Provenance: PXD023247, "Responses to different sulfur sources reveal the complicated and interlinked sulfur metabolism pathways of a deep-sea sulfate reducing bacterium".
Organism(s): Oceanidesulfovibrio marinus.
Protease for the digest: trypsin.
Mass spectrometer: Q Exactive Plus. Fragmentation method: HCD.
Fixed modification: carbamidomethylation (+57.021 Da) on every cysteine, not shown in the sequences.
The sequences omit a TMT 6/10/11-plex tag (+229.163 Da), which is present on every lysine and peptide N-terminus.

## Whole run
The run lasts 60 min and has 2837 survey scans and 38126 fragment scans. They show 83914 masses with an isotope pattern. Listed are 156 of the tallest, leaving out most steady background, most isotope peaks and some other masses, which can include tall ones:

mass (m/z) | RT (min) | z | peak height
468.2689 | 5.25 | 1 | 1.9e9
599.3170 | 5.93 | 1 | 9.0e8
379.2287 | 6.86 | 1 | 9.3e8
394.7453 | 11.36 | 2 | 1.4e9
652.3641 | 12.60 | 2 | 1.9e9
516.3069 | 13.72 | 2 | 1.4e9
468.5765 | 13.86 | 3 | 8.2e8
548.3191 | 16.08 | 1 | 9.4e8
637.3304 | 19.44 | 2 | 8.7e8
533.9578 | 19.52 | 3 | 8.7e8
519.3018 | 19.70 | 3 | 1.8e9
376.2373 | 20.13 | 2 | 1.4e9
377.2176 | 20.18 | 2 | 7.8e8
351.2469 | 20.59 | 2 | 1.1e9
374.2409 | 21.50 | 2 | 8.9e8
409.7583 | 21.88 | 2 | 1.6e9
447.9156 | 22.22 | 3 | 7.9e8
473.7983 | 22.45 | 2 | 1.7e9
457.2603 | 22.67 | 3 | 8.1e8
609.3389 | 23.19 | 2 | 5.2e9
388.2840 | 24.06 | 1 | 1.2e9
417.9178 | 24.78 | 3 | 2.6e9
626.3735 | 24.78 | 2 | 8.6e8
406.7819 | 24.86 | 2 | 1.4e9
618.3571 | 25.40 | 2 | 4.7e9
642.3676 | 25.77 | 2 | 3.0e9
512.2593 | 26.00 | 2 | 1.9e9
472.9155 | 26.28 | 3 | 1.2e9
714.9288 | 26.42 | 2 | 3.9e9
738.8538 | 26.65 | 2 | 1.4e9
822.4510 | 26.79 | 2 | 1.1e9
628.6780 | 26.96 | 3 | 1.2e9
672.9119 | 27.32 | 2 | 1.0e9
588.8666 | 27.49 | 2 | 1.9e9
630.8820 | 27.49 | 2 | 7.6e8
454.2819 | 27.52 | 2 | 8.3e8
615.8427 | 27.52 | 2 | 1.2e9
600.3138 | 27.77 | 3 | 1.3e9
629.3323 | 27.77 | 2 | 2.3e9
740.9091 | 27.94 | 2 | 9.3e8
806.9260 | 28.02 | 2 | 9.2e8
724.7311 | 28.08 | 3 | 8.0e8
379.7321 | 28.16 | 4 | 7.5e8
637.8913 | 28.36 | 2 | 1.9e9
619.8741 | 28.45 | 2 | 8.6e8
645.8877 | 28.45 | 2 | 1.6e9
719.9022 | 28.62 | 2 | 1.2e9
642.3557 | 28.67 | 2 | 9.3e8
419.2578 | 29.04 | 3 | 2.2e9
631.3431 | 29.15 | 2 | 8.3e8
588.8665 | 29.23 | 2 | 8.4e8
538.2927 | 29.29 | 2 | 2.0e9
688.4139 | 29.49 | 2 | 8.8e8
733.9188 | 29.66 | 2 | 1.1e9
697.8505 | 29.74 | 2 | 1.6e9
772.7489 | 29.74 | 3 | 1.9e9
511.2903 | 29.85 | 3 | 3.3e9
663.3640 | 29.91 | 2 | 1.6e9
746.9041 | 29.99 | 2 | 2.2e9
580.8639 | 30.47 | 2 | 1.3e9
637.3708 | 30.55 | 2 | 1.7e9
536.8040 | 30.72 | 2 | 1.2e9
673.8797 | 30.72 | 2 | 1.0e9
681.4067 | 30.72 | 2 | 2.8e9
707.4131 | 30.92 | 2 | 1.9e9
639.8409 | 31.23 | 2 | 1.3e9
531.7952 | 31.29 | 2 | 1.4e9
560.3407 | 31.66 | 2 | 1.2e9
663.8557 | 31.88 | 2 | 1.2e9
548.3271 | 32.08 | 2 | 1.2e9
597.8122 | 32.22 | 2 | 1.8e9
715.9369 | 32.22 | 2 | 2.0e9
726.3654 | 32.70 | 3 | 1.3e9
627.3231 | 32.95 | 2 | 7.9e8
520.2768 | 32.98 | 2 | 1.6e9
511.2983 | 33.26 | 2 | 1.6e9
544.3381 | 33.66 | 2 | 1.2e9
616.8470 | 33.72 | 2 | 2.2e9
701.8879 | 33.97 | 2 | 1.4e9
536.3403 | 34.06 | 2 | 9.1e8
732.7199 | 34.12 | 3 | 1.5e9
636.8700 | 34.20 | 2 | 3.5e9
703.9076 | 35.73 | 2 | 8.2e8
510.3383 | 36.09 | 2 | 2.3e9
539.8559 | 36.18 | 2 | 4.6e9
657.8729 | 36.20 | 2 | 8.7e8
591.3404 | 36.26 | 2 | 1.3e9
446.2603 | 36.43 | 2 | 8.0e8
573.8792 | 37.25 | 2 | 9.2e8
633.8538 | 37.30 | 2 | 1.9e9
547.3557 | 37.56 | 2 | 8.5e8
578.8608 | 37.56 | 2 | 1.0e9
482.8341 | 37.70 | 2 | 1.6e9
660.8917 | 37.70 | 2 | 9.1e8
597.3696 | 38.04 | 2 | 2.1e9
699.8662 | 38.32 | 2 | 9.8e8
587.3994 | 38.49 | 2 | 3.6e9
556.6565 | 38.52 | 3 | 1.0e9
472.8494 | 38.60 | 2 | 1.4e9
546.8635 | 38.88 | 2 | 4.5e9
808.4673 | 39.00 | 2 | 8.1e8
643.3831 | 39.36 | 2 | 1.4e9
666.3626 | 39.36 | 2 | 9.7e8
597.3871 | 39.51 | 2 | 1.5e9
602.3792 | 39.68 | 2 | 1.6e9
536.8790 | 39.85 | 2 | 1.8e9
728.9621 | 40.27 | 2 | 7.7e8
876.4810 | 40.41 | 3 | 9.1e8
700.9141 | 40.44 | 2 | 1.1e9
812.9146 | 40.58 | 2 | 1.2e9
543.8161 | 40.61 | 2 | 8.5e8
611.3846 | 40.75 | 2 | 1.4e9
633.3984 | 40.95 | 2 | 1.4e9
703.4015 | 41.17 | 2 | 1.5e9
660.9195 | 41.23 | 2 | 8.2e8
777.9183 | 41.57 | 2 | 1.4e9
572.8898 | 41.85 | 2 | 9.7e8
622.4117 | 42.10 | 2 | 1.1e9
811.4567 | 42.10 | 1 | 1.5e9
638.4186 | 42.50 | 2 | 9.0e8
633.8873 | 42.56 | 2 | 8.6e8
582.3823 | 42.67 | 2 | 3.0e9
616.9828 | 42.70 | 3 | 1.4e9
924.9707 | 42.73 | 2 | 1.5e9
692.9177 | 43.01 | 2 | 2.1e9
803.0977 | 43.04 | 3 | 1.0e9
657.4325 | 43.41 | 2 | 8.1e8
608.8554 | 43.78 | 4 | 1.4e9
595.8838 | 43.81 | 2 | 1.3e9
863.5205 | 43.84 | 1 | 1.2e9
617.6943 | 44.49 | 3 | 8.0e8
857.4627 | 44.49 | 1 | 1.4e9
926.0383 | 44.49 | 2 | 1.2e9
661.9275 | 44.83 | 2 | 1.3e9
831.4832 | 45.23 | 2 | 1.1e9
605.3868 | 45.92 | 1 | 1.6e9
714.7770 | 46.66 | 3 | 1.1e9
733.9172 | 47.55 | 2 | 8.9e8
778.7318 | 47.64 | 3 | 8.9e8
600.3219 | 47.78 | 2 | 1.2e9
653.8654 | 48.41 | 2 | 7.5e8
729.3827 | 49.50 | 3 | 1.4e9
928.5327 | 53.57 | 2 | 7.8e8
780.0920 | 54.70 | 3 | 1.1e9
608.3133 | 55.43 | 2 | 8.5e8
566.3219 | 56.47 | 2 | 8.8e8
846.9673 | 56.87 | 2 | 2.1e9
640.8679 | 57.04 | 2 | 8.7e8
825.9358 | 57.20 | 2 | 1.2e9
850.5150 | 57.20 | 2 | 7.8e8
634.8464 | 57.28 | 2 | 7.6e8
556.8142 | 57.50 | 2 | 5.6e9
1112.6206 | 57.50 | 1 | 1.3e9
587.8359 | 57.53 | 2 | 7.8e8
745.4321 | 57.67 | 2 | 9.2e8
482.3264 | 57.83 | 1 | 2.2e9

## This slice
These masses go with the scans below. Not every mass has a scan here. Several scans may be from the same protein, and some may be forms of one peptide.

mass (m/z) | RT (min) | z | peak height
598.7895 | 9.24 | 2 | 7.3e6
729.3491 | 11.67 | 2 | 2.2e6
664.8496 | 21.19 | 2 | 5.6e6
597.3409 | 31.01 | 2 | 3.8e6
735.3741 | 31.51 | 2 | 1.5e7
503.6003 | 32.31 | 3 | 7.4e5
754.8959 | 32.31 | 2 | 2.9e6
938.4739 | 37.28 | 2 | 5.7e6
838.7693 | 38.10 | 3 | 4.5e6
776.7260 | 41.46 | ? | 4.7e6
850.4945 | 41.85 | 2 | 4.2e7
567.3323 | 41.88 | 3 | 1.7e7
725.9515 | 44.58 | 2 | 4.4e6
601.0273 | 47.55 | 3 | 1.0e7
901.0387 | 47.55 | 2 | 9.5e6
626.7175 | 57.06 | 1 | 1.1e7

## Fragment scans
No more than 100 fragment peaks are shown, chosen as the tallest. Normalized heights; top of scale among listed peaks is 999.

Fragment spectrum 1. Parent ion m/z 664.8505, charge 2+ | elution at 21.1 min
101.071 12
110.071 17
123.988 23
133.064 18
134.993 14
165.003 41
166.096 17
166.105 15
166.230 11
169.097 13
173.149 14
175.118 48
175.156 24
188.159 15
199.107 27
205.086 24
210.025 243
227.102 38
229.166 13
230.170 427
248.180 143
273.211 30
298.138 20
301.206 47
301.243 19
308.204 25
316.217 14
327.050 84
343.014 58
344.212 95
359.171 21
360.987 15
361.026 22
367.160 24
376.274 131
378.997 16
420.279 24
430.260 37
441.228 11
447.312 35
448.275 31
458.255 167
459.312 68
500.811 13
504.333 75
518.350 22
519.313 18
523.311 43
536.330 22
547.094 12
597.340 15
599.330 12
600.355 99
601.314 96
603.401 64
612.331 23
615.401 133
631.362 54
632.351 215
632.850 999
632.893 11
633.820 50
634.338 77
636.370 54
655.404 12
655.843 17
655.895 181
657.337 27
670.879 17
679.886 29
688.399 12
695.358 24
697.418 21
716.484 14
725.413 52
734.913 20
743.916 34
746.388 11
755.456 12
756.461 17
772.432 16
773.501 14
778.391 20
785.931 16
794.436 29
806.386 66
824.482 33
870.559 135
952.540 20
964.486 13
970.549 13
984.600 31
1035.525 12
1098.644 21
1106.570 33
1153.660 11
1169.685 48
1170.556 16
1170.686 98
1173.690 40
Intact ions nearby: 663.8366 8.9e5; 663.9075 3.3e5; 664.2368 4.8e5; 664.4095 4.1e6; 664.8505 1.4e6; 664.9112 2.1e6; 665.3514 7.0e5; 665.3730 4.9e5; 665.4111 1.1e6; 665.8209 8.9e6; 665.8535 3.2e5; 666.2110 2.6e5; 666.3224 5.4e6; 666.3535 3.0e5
Hits:
1. AFADGDM[Oxidation]K, 90%
Ions assigned: 632.85 -> prec-CH4SO++ | 230.17 -> intact tag | 376.27 -> y1 | 634.34 -> b4 | 459.31 -> y2-CH4SO | 806.39 -> b6 | 631.36 -> y4-CH4SO | 301.21 -> b1 | 523.31 -> y2 | 430.26 -> b2-H2O | 448.28 -> b2 | 273.21 -> a1 | 695.36 -> y4 | 420.28 -> a2 | 778.39 -> a6 | 519.31 -> b3 | 655.84 -> prec-H2O++ | 964.49 -> y7-CH4SO | 746.39 -> y5-CH4SO

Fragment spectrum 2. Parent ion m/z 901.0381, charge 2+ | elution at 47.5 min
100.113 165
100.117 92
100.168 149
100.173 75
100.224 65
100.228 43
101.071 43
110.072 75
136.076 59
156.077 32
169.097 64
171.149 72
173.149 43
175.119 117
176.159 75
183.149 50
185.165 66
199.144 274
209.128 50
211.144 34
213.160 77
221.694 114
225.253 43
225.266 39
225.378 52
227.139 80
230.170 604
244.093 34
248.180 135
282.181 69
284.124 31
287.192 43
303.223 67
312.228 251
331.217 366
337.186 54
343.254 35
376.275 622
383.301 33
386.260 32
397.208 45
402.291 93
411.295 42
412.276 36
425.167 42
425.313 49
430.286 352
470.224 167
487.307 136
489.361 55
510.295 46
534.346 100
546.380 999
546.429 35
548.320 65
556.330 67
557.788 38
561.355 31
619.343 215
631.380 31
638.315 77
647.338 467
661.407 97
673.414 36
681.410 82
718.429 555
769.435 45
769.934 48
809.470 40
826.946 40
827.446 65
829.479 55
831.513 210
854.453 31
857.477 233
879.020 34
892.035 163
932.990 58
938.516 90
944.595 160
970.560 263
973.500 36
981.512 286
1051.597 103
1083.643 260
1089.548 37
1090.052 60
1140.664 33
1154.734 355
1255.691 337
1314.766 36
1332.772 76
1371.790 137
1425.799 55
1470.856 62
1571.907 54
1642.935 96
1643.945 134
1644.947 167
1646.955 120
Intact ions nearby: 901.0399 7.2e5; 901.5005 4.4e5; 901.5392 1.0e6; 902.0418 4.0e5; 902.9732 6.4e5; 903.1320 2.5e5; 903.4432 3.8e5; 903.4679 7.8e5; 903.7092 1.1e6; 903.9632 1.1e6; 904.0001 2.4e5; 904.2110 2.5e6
Hits:
1. TVGCPILIGDGLK, 99%
Ions assigned: 546.38 -> y3 | 376.28 -> y1 | 230.17 -> intact tag | 718.43 -> y5 | 647.34 -> b4 | 331.22 -> b1 | 1154.73 -> y9 | 430.29 -> b2 | 1255.69 -> b10 | 970.56 -> b7 | 1083.64 -> b8 | 857.48 -> b6 | 619.34 -> a4 | 831.51 -> y6 | 892.04 -> prec-H2O++ | 944.60 -> y7 | 1371.79 -> y11 | 487.31 -> b3 | 661.41 -> y4 | 402.29 -> a2 | 303.22 -> a1 | 1470.86 -> y12 | 829.48 -> a6 | 489.36 -> y2 | 1425.80 -> b12 | 183.15 -> internal PI-CO | 1314.77 -> y10 | 412.28 -> b2-H2O | 211.14 -> internal PI | 1140.66 -> b9

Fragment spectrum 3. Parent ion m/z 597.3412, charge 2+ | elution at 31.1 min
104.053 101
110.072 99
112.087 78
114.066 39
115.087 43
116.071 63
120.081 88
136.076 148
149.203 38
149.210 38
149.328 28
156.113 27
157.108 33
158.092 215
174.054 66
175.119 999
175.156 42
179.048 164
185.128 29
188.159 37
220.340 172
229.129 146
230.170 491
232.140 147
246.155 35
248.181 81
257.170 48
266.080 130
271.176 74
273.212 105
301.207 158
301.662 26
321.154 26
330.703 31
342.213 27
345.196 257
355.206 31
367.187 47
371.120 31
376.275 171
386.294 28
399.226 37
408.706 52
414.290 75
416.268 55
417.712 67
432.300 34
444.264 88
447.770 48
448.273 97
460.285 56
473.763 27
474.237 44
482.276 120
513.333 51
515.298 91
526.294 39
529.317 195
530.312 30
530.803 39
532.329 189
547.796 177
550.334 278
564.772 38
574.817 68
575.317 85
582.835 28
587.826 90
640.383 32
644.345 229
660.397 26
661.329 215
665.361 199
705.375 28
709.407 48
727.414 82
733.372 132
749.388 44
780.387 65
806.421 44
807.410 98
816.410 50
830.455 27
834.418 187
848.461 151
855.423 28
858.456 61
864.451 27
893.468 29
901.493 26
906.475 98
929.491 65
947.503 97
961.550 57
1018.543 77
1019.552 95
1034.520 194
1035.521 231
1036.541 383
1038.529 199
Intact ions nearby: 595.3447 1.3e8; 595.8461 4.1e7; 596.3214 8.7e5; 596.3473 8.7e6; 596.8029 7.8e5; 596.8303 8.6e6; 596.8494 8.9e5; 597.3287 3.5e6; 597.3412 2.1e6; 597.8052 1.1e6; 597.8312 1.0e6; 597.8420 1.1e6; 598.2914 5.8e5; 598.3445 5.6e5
Hits:
1. ALDFETLR, 95%
Ions assigned: 175.12 -> y1 | 230.17 -> intact tag | 158.09 -> y1-NH3 | 665.36 -> y5 | 529.32 -> b3 | 301.21 -> b1 | 273.21 -> a1 | 906.48 -> b6 | 1019.55 -> b7 | 120.08 -> imm. F | 112.09 -> imm. R-NH3 | 414.29 -> b2 | 271.18 -> y2-NH3 | 780.39 -> y6 | 157.11 -> y1-H2O | 893.47 -> y7 | 386.29 -> a2

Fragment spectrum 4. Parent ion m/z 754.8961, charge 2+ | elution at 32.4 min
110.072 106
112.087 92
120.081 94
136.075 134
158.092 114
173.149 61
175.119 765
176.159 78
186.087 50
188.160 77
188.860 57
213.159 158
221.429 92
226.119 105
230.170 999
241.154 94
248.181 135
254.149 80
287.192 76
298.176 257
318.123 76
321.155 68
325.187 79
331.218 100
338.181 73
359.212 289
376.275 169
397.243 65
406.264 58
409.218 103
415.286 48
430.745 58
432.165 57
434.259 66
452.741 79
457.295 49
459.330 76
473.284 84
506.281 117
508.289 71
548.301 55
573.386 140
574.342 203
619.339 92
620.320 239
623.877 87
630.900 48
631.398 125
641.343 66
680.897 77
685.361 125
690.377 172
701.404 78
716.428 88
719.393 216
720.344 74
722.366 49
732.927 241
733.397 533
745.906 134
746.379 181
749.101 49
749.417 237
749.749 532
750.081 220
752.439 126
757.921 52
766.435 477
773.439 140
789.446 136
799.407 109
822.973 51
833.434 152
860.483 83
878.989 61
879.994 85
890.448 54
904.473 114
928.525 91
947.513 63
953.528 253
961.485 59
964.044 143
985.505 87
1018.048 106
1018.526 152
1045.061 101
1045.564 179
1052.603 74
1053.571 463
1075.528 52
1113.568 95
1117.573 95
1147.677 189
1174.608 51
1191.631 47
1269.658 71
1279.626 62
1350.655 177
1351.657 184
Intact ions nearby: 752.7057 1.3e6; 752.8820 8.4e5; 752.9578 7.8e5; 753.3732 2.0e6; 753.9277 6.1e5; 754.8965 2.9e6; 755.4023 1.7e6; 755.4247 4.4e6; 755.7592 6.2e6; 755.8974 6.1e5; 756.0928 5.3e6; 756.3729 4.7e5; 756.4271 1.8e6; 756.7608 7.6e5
Hits:
1. GFNAAVASLNCR, 99%
Ions assigned: 230.17 -> intact tag | 175.12 -> y1 | 746.38 -> prec-NH3++ | 690.38 -> b5 | 789.45 -> b6 | 158.09 -> y1-NH3 | 120.08 -> imm. F | 112.09 -> imm. R-NH3 | 619.34 -> b4 | 860.48 -> b7 | 318.12 -> y2-NH3 | 287.19 -> b1 | 720.34 -> y6 | 434.26 -> b2 | 947.51 -> b8 | 961.49 -> y9 | 406.26 -> a2 | 432.17 -> y3-NH3 | 548.30 -> b3 | 890.45 -> y8 | 1075.53 -> y10

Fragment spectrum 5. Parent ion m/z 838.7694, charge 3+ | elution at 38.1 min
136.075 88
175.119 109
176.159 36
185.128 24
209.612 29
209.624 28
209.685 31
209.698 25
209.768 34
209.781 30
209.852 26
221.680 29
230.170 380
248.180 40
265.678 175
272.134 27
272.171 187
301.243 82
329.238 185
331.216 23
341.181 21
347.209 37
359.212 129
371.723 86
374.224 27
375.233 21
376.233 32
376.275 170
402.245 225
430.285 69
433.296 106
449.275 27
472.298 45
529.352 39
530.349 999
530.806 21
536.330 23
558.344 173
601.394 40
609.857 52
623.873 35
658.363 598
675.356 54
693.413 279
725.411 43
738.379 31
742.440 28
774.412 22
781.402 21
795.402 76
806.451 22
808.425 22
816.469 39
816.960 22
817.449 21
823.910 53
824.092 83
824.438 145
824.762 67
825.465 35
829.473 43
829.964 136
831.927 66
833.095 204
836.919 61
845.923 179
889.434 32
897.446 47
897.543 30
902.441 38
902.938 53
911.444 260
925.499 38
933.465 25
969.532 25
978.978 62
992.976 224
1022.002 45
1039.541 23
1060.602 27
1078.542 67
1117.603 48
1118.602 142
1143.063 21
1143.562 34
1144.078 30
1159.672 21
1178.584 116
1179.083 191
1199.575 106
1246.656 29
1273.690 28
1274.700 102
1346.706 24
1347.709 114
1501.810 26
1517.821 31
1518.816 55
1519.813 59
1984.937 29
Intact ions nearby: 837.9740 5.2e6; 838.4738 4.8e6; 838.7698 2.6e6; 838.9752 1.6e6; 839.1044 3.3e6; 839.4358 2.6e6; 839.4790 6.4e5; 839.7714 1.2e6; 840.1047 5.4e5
Hits:
1. ELGGRPFLTDCNTMYPGK, 99%
Ions assigned: 530.35 -> y3 | 658.36 -> b10++ | 230.17 -> intact tag | 693.41 -> y4 | 911.44 -> b14++ | 992.98 -> b15++ | 833.10 -> prec-NH3+++ | 845.92 -> b13++ | 265.68 -> y3++ | 376.28 -> y1 | 359.21 -> b1 | 433.30 -> y2 | 1199.58 -> y8 | 136.08 -> imm. Y | 371.72 -> b5++ | 795.40 -> b12++ | 1078.54 -> y17++ | 836.92 -> b13-H2O++ | 902.94 -> b14-NH3++ | 1022.00 -> y16++ | 472.30 -> b2 | 725.41 -> b5-NH3 | 925.50 -> y6 | 902.44 -> b14-H2O++ | 347.21 -> y4++ | 738.38 -> b11++ | 1984.94 -> b15 | 742.44 -> b5 | 969.53 -> b7-NH3 | 1039.54 -> y7 | 331.22 -> a1
Looks chimeric with: VTQPQLYVDLNR (2+), giving 175.12 -> y1 | 402.25 -> y3 | 430.29 -> b2 | 558.34 -> b3 | 1117.60 -> y9 | 1273.69 -> b9 | 1346.71 -> y11

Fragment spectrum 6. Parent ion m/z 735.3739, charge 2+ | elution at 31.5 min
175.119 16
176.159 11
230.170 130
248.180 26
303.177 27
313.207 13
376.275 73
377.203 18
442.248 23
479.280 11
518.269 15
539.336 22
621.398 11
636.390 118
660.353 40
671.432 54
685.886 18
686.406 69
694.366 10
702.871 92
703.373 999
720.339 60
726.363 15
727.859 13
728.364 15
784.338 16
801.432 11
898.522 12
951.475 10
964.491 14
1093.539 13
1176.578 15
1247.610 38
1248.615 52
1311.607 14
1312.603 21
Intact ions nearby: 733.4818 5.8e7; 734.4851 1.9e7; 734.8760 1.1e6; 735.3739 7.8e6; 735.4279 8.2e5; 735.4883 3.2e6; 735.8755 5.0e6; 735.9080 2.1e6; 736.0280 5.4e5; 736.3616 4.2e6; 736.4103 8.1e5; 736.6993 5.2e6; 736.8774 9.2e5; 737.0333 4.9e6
Hits:
1. M[Oxidation]EYDFYK, 90%
Ions assigned: 703.37 -> prec-CH4SO++ | 230.17 -> intact tag | 376.28 -> y1 | 686.41 -> y3 | 720.34 -> b4-CH4SO | 442.25 -> b2-CH4SO | 539.34 -> y2 | 377.20 -> b1 | 784.34 -> b4 | 726.36 -> prec-H2O++ | 964.49 -> y5 | 1093.54 -> y6 | 801.43 -> y4

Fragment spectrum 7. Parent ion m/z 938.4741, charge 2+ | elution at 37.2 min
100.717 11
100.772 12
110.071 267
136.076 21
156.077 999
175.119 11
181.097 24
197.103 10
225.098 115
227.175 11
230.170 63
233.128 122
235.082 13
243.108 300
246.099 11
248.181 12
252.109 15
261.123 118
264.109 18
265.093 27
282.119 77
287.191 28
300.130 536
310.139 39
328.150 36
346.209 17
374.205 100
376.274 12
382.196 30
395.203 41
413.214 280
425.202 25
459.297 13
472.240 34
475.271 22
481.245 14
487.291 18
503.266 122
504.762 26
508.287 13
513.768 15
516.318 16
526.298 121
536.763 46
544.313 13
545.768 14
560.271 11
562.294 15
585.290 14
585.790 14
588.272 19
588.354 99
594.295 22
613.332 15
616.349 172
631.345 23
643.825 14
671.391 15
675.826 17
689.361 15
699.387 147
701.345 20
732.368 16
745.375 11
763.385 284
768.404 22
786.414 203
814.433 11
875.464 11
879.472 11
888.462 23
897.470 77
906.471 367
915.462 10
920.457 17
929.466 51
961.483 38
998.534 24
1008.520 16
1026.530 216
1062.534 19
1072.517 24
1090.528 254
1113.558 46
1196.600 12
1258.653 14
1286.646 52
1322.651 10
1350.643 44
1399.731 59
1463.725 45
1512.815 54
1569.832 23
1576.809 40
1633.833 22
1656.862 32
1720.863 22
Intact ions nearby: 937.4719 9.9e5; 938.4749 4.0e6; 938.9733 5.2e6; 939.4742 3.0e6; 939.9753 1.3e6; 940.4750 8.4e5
Hits: no peptide assigned

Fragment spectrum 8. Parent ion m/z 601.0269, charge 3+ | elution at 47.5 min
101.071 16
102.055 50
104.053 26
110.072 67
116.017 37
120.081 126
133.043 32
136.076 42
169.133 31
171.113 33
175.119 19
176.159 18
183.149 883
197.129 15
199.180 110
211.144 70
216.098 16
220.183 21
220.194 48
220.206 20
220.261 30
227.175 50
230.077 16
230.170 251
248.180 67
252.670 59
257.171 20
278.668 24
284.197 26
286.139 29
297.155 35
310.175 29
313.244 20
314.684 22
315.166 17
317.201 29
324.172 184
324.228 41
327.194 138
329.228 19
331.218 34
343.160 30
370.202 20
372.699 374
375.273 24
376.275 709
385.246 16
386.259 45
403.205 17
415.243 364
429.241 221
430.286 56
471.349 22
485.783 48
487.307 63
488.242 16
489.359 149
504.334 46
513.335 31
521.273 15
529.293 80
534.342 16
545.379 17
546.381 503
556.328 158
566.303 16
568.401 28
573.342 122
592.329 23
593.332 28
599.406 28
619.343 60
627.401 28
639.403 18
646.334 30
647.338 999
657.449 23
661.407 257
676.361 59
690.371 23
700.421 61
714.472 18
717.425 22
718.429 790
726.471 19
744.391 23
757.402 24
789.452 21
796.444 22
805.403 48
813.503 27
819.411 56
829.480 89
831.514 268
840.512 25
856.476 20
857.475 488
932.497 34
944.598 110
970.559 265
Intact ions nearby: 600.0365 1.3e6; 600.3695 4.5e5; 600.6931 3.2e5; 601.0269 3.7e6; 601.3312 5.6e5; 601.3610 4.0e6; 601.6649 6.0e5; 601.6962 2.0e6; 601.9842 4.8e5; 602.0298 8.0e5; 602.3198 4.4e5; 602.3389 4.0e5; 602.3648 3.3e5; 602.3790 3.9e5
The same neutral mass as scan 2, in a different charge state and at about the same time. Recurring here: that scan's b7, y1, y2, y3, y4, y5, y6 and y7.
Hits:
1. TVGCPILIGDGLK, 99%
Ions assigned: 647.34 -> b4 | 183.15 -> internal PI-CO | 718.43 -> y5 | 376.28 -> y1 | 546.38 -> y3 | 857.48 -> b6 | 831.51 -> y6 | 970.56 -> b7 | 661.41 -> y4 | 230.17 -> intact tag | 489.36 -> y2 | 199.18 -> internal IL-CO | 944.60 -> y7 | 829.48 -> a6 | 211.14 -> internal PI | 487.31 -> b3 | 700.42 -> y5-H2O | 619.34 -> a4 | 430.29 -> b2 | 227.18 -> internal IL | 324.23 -> internal PIL | 331.22 -> b1 | 171.11 -> internal IG | 133.04 -> imm. C(cam) | 343.16 -> internal IGDG | 286.14 -> internal IGD | 813.50 -> y6-H2O | 284.20 -> internal LIG | 744.39 -> b5 | 471.35 -> y2-H2O | 230.08 -> internal GDG

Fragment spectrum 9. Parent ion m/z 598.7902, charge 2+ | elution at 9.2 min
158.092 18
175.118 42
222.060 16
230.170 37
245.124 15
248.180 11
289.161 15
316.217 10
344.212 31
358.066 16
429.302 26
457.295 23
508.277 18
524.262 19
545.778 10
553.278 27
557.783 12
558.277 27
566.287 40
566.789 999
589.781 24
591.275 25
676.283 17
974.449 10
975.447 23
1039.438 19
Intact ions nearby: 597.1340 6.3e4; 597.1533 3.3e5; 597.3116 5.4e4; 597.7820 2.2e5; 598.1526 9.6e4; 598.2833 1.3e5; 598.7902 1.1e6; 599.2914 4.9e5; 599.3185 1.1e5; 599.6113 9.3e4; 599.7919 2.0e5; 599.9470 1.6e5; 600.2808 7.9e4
Hits:
1. NIGM[Oxidation]GCGSR, 90%
Ions assigned: 566.79 -> prec-CH4SO++ | 175.12 -> y1 | 230.17 -> intact tag | 344.21 -> b1 | 429.30 -> a2 | 589.78 -> prec-H2O++ | 457.30 -> b2 | 158.09 -> y1-NH3 | 676.28 -> y7-CH4SO | 245.12 -> y2-NH3 | 316.22 -> a1

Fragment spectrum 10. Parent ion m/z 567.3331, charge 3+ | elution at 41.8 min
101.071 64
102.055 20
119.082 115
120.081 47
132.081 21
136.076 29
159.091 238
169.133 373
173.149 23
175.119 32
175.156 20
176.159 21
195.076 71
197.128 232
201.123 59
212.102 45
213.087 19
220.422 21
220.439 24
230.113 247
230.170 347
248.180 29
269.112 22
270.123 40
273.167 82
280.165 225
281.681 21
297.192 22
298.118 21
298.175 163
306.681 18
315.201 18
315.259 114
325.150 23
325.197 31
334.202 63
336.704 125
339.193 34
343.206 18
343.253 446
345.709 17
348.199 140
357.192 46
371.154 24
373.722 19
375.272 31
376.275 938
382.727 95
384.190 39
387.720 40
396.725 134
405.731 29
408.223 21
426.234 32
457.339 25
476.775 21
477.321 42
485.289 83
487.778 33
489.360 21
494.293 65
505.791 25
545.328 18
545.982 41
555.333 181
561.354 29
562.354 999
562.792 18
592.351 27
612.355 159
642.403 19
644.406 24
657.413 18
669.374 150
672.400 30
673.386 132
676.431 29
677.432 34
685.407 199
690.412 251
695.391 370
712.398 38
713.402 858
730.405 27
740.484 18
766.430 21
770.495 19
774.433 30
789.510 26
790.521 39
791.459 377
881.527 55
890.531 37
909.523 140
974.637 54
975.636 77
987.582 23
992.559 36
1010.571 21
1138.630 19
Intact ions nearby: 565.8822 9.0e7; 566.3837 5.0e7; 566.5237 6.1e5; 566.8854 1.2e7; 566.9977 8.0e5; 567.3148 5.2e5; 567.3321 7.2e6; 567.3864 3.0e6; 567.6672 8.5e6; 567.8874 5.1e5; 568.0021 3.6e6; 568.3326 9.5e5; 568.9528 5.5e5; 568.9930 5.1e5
Hits:
1. LPDGTPVTQWK, 99%
Ions assigned: 562.35 -> y2 | 376.28 -> y1 | 713.40 -> b5 | 343.25 -> b1 | 791.46 -> y4 | 169.13 -> internal PV-CO | 695.39 -> b5-H2O | 230.17 -> intact tag | 690.41 -> y3 | 230.11 -> internal TQ | 159.09 -> imm. W | 197.13 -> internal PV | 280.17 -> internal TPV-H2O | 685.41 -> a5 | 555.33 -> b3 | 298.18 -> internal TPV | 612.36 -> b4 | 909.52 -> b7 | 673.39 -> y3-NH3 | 315.26 -> a1 | 485.29 -> y6-H2O++ | 273.17 -> y2-NH3++ | 494.29 -> y6++ | 101.07 -> imm. Q | 201.12 -> internal VT | 881.53 -> a7 | 212.10 -> internal TQ-H2O | 387.72 -> y4-NH3++ | 890.53 -> y5 | 992.56 -> b8-H2O | 426.23 -> internal PVTQ | 672.40 -> y3-H2O | 774.43 -> y4-NH3 | 371.15 -> internal PDGT | 987.58 -> y6 | 1010.57 -> b8 | 281.68 -> y2++ | 1138.63 -> b9 | 213.09 -> internal PD | 545.33 -> y2-NH3 | 345.71 -> y3++

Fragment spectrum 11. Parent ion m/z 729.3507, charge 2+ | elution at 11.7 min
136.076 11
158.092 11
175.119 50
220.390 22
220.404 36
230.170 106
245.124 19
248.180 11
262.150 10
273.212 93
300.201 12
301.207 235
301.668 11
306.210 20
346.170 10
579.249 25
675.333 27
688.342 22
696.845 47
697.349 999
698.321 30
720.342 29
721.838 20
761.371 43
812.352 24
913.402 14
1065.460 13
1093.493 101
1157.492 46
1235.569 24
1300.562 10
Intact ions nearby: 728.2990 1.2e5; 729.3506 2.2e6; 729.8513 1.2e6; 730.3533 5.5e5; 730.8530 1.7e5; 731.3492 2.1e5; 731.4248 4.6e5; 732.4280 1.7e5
Hits:
1. APM[Oxidation]TDYGNTSR, 99%
Ions assigned: 697.35 -> prec-CH4SO++ | 301.21 -> b1 | 230.17 -> intact tag | 1093.49 -> y10-CH4SO | 273.21 -> a1 | 175.12 -> y1 | 1157.49 -> y10 | 761.37 -> b5 | 720.34 -> prec-H2O++ | 579.25 -> y10++ | 812.35 -> y7 | 245.12 -> y2-NH3 | 913.40 -> y8 | 136.08 -> imm. Y | 158.09 -> y1-NH3 | 262.15 -> y2 | 346.17 -> y3-NH3

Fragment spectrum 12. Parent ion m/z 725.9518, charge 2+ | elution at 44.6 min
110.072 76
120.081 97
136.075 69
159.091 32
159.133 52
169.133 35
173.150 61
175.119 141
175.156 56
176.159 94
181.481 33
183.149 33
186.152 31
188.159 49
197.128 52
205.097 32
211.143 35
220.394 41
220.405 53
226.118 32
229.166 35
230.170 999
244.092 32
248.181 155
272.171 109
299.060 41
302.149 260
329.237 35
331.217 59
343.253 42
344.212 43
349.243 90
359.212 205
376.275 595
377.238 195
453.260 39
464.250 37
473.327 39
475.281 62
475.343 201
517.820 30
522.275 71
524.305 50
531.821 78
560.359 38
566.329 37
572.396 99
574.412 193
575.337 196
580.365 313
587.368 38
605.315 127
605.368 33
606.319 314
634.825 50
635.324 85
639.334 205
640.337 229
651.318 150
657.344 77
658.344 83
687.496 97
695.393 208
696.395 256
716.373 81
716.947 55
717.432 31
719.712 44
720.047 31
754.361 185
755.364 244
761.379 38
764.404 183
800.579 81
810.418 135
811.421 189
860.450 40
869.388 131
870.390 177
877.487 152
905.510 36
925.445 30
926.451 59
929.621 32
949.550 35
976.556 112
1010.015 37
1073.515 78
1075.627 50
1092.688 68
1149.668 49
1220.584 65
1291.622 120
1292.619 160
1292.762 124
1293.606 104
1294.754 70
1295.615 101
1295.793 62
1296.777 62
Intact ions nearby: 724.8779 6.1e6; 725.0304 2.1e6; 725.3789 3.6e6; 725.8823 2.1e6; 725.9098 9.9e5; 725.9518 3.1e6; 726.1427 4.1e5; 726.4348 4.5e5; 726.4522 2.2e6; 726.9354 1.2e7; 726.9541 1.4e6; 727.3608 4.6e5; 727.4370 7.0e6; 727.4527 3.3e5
Hits:
1. EYELIVVK, 99%
Ions assigned: 230.17 -> intact tag | 376.28 -> y1 | 359.21 -> b1 | 475.34 -> y2 | 574.41 -> y3 | 764.40 -> b4 | 877.49 -> b5 | 651.32 -> b3 | 976.56 -> b6 | 687.50 -> y4 | 800.58 -> y5 | 522.28 -> b2 | 136.08 -> imm. Y | 1092.69 -> y7 | 331.22 -> a1 | 716.95 -> prec-H2O++ | 1075.63 -> b7 | 929.62 -> y6 | 717.43 -> prec-NH3++

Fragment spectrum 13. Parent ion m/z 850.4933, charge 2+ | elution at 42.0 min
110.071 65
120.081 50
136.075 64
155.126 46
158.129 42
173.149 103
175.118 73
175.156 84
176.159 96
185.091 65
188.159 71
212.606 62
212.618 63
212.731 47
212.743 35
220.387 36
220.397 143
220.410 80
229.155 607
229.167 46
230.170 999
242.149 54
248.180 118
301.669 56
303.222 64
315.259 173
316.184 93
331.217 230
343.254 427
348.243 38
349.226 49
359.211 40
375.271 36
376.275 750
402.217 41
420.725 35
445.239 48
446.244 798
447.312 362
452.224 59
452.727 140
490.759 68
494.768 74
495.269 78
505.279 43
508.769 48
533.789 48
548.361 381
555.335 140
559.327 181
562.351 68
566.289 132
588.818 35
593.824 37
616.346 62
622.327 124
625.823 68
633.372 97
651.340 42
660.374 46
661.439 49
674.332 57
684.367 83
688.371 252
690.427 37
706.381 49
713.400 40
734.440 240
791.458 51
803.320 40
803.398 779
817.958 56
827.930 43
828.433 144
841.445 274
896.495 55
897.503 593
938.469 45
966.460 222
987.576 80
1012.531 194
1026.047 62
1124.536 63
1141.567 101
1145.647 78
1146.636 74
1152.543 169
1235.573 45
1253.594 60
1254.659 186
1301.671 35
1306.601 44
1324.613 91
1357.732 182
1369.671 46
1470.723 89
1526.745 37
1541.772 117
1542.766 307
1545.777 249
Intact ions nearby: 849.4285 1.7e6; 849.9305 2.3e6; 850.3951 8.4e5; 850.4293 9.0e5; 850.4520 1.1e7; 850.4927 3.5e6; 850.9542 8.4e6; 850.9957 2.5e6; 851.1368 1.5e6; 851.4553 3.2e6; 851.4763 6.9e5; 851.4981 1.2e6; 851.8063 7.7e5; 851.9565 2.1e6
The same neutral mass as scan 10, at another charge and at about the same time. Recurring here: scan 10's b1, b3, b5, y1, y2, y4 and y6.
Hits:
1. LPDGTPVTQWK, 99%
Ions assigned: 230.17 -> intact tag | 376.28 -> y1 | 343.25 -> b1 | 1357.73 -> y10 | 315.26 -> a1 | 555.34 -> b3 | 622.33 -> y9-NH3++ | 987.58 -> y6 | 1145.65 -> y8 | 562.35 -> y2 | 791.46 -> y4 | 713.40 -> b5

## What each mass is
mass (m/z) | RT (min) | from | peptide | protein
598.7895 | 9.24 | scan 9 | NIGM[Oxidation]GCGSR | 4Fe-4S ferredoxin (A0A6P1ZBW3)
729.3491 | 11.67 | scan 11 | APM[Oxidation]TDYGNTSR | larA
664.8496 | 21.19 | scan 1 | AFADGDM[Oxidation]K | larA
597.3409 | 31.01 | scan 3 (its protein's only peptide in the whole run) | ALDFETLR | Type II secretion system protein GspE N-terminal domain-containing protein (A0ABX6NER7) (rests on one peptide)
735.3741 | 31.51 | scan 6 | M[Oxidation]EYDFYK | Aminopeptidase (A0A6P1ZL25)
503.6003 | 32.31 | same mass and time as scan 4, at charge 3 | GFNAAVASLNCR | 4Fe-4S ferredoxin (A0A6P1ZBW3)
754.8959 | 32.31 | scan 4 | GFNAAVASLNCR | 4Fe-4S ferredoxin (A0A6P1ZBW3)
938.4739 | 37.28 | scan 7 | not assigned | -
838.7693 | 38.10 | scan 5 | ELGGRPFLTDCNTMYPGK | 4Fe-4S ferredoxin (A0A6P1ZBW3)
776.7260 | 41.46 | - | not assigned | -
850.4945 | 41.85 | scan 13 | LPDGTPVTQWK | Aminopeptidase (A0A6P1ZL25)
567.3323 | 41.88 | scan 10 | LPDGTPVTQWK | Aminopeptidase (A0A6P1ZL25)
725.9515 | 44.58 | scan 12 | EYELIVVK | 4Fe-4S ferredoxin (A0A6P1ZBW3)
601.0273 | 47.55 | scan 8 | TVGCPILIGDGLK | 4Fe-4S ferredoxin (A0A6P1ZBW3)
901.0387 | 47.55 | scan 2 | TVGCPILIGDGLK | 4Fe-4S ferredoxin (A0A6P1ZBW3)
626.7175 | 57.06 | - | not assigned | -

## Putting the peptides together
- Scans 1 and 11: 2 peptides of Nickel-dependent lactate racemase (larA, A0A6P1ZLZ9). These scans cover residues 137-147 and 156-163 of its 425 residues.
- Scans 2, 4, 5, 8, 9 and 12: 5 peptides of 4Fe-4S ferredoxin (DQK91_18085, A0A6P1ZBW3). These scans cover residues 72-89, 109-121, 171-179, 247-258 and 370-377 of its 377 residues.
- Scans 6, 10 and 13: 2 peptides of Aminopeptidase (DQK91_10095, A0A6P1ZL25). These scans cover residues 68-74 and 174-184 of its 399 residues.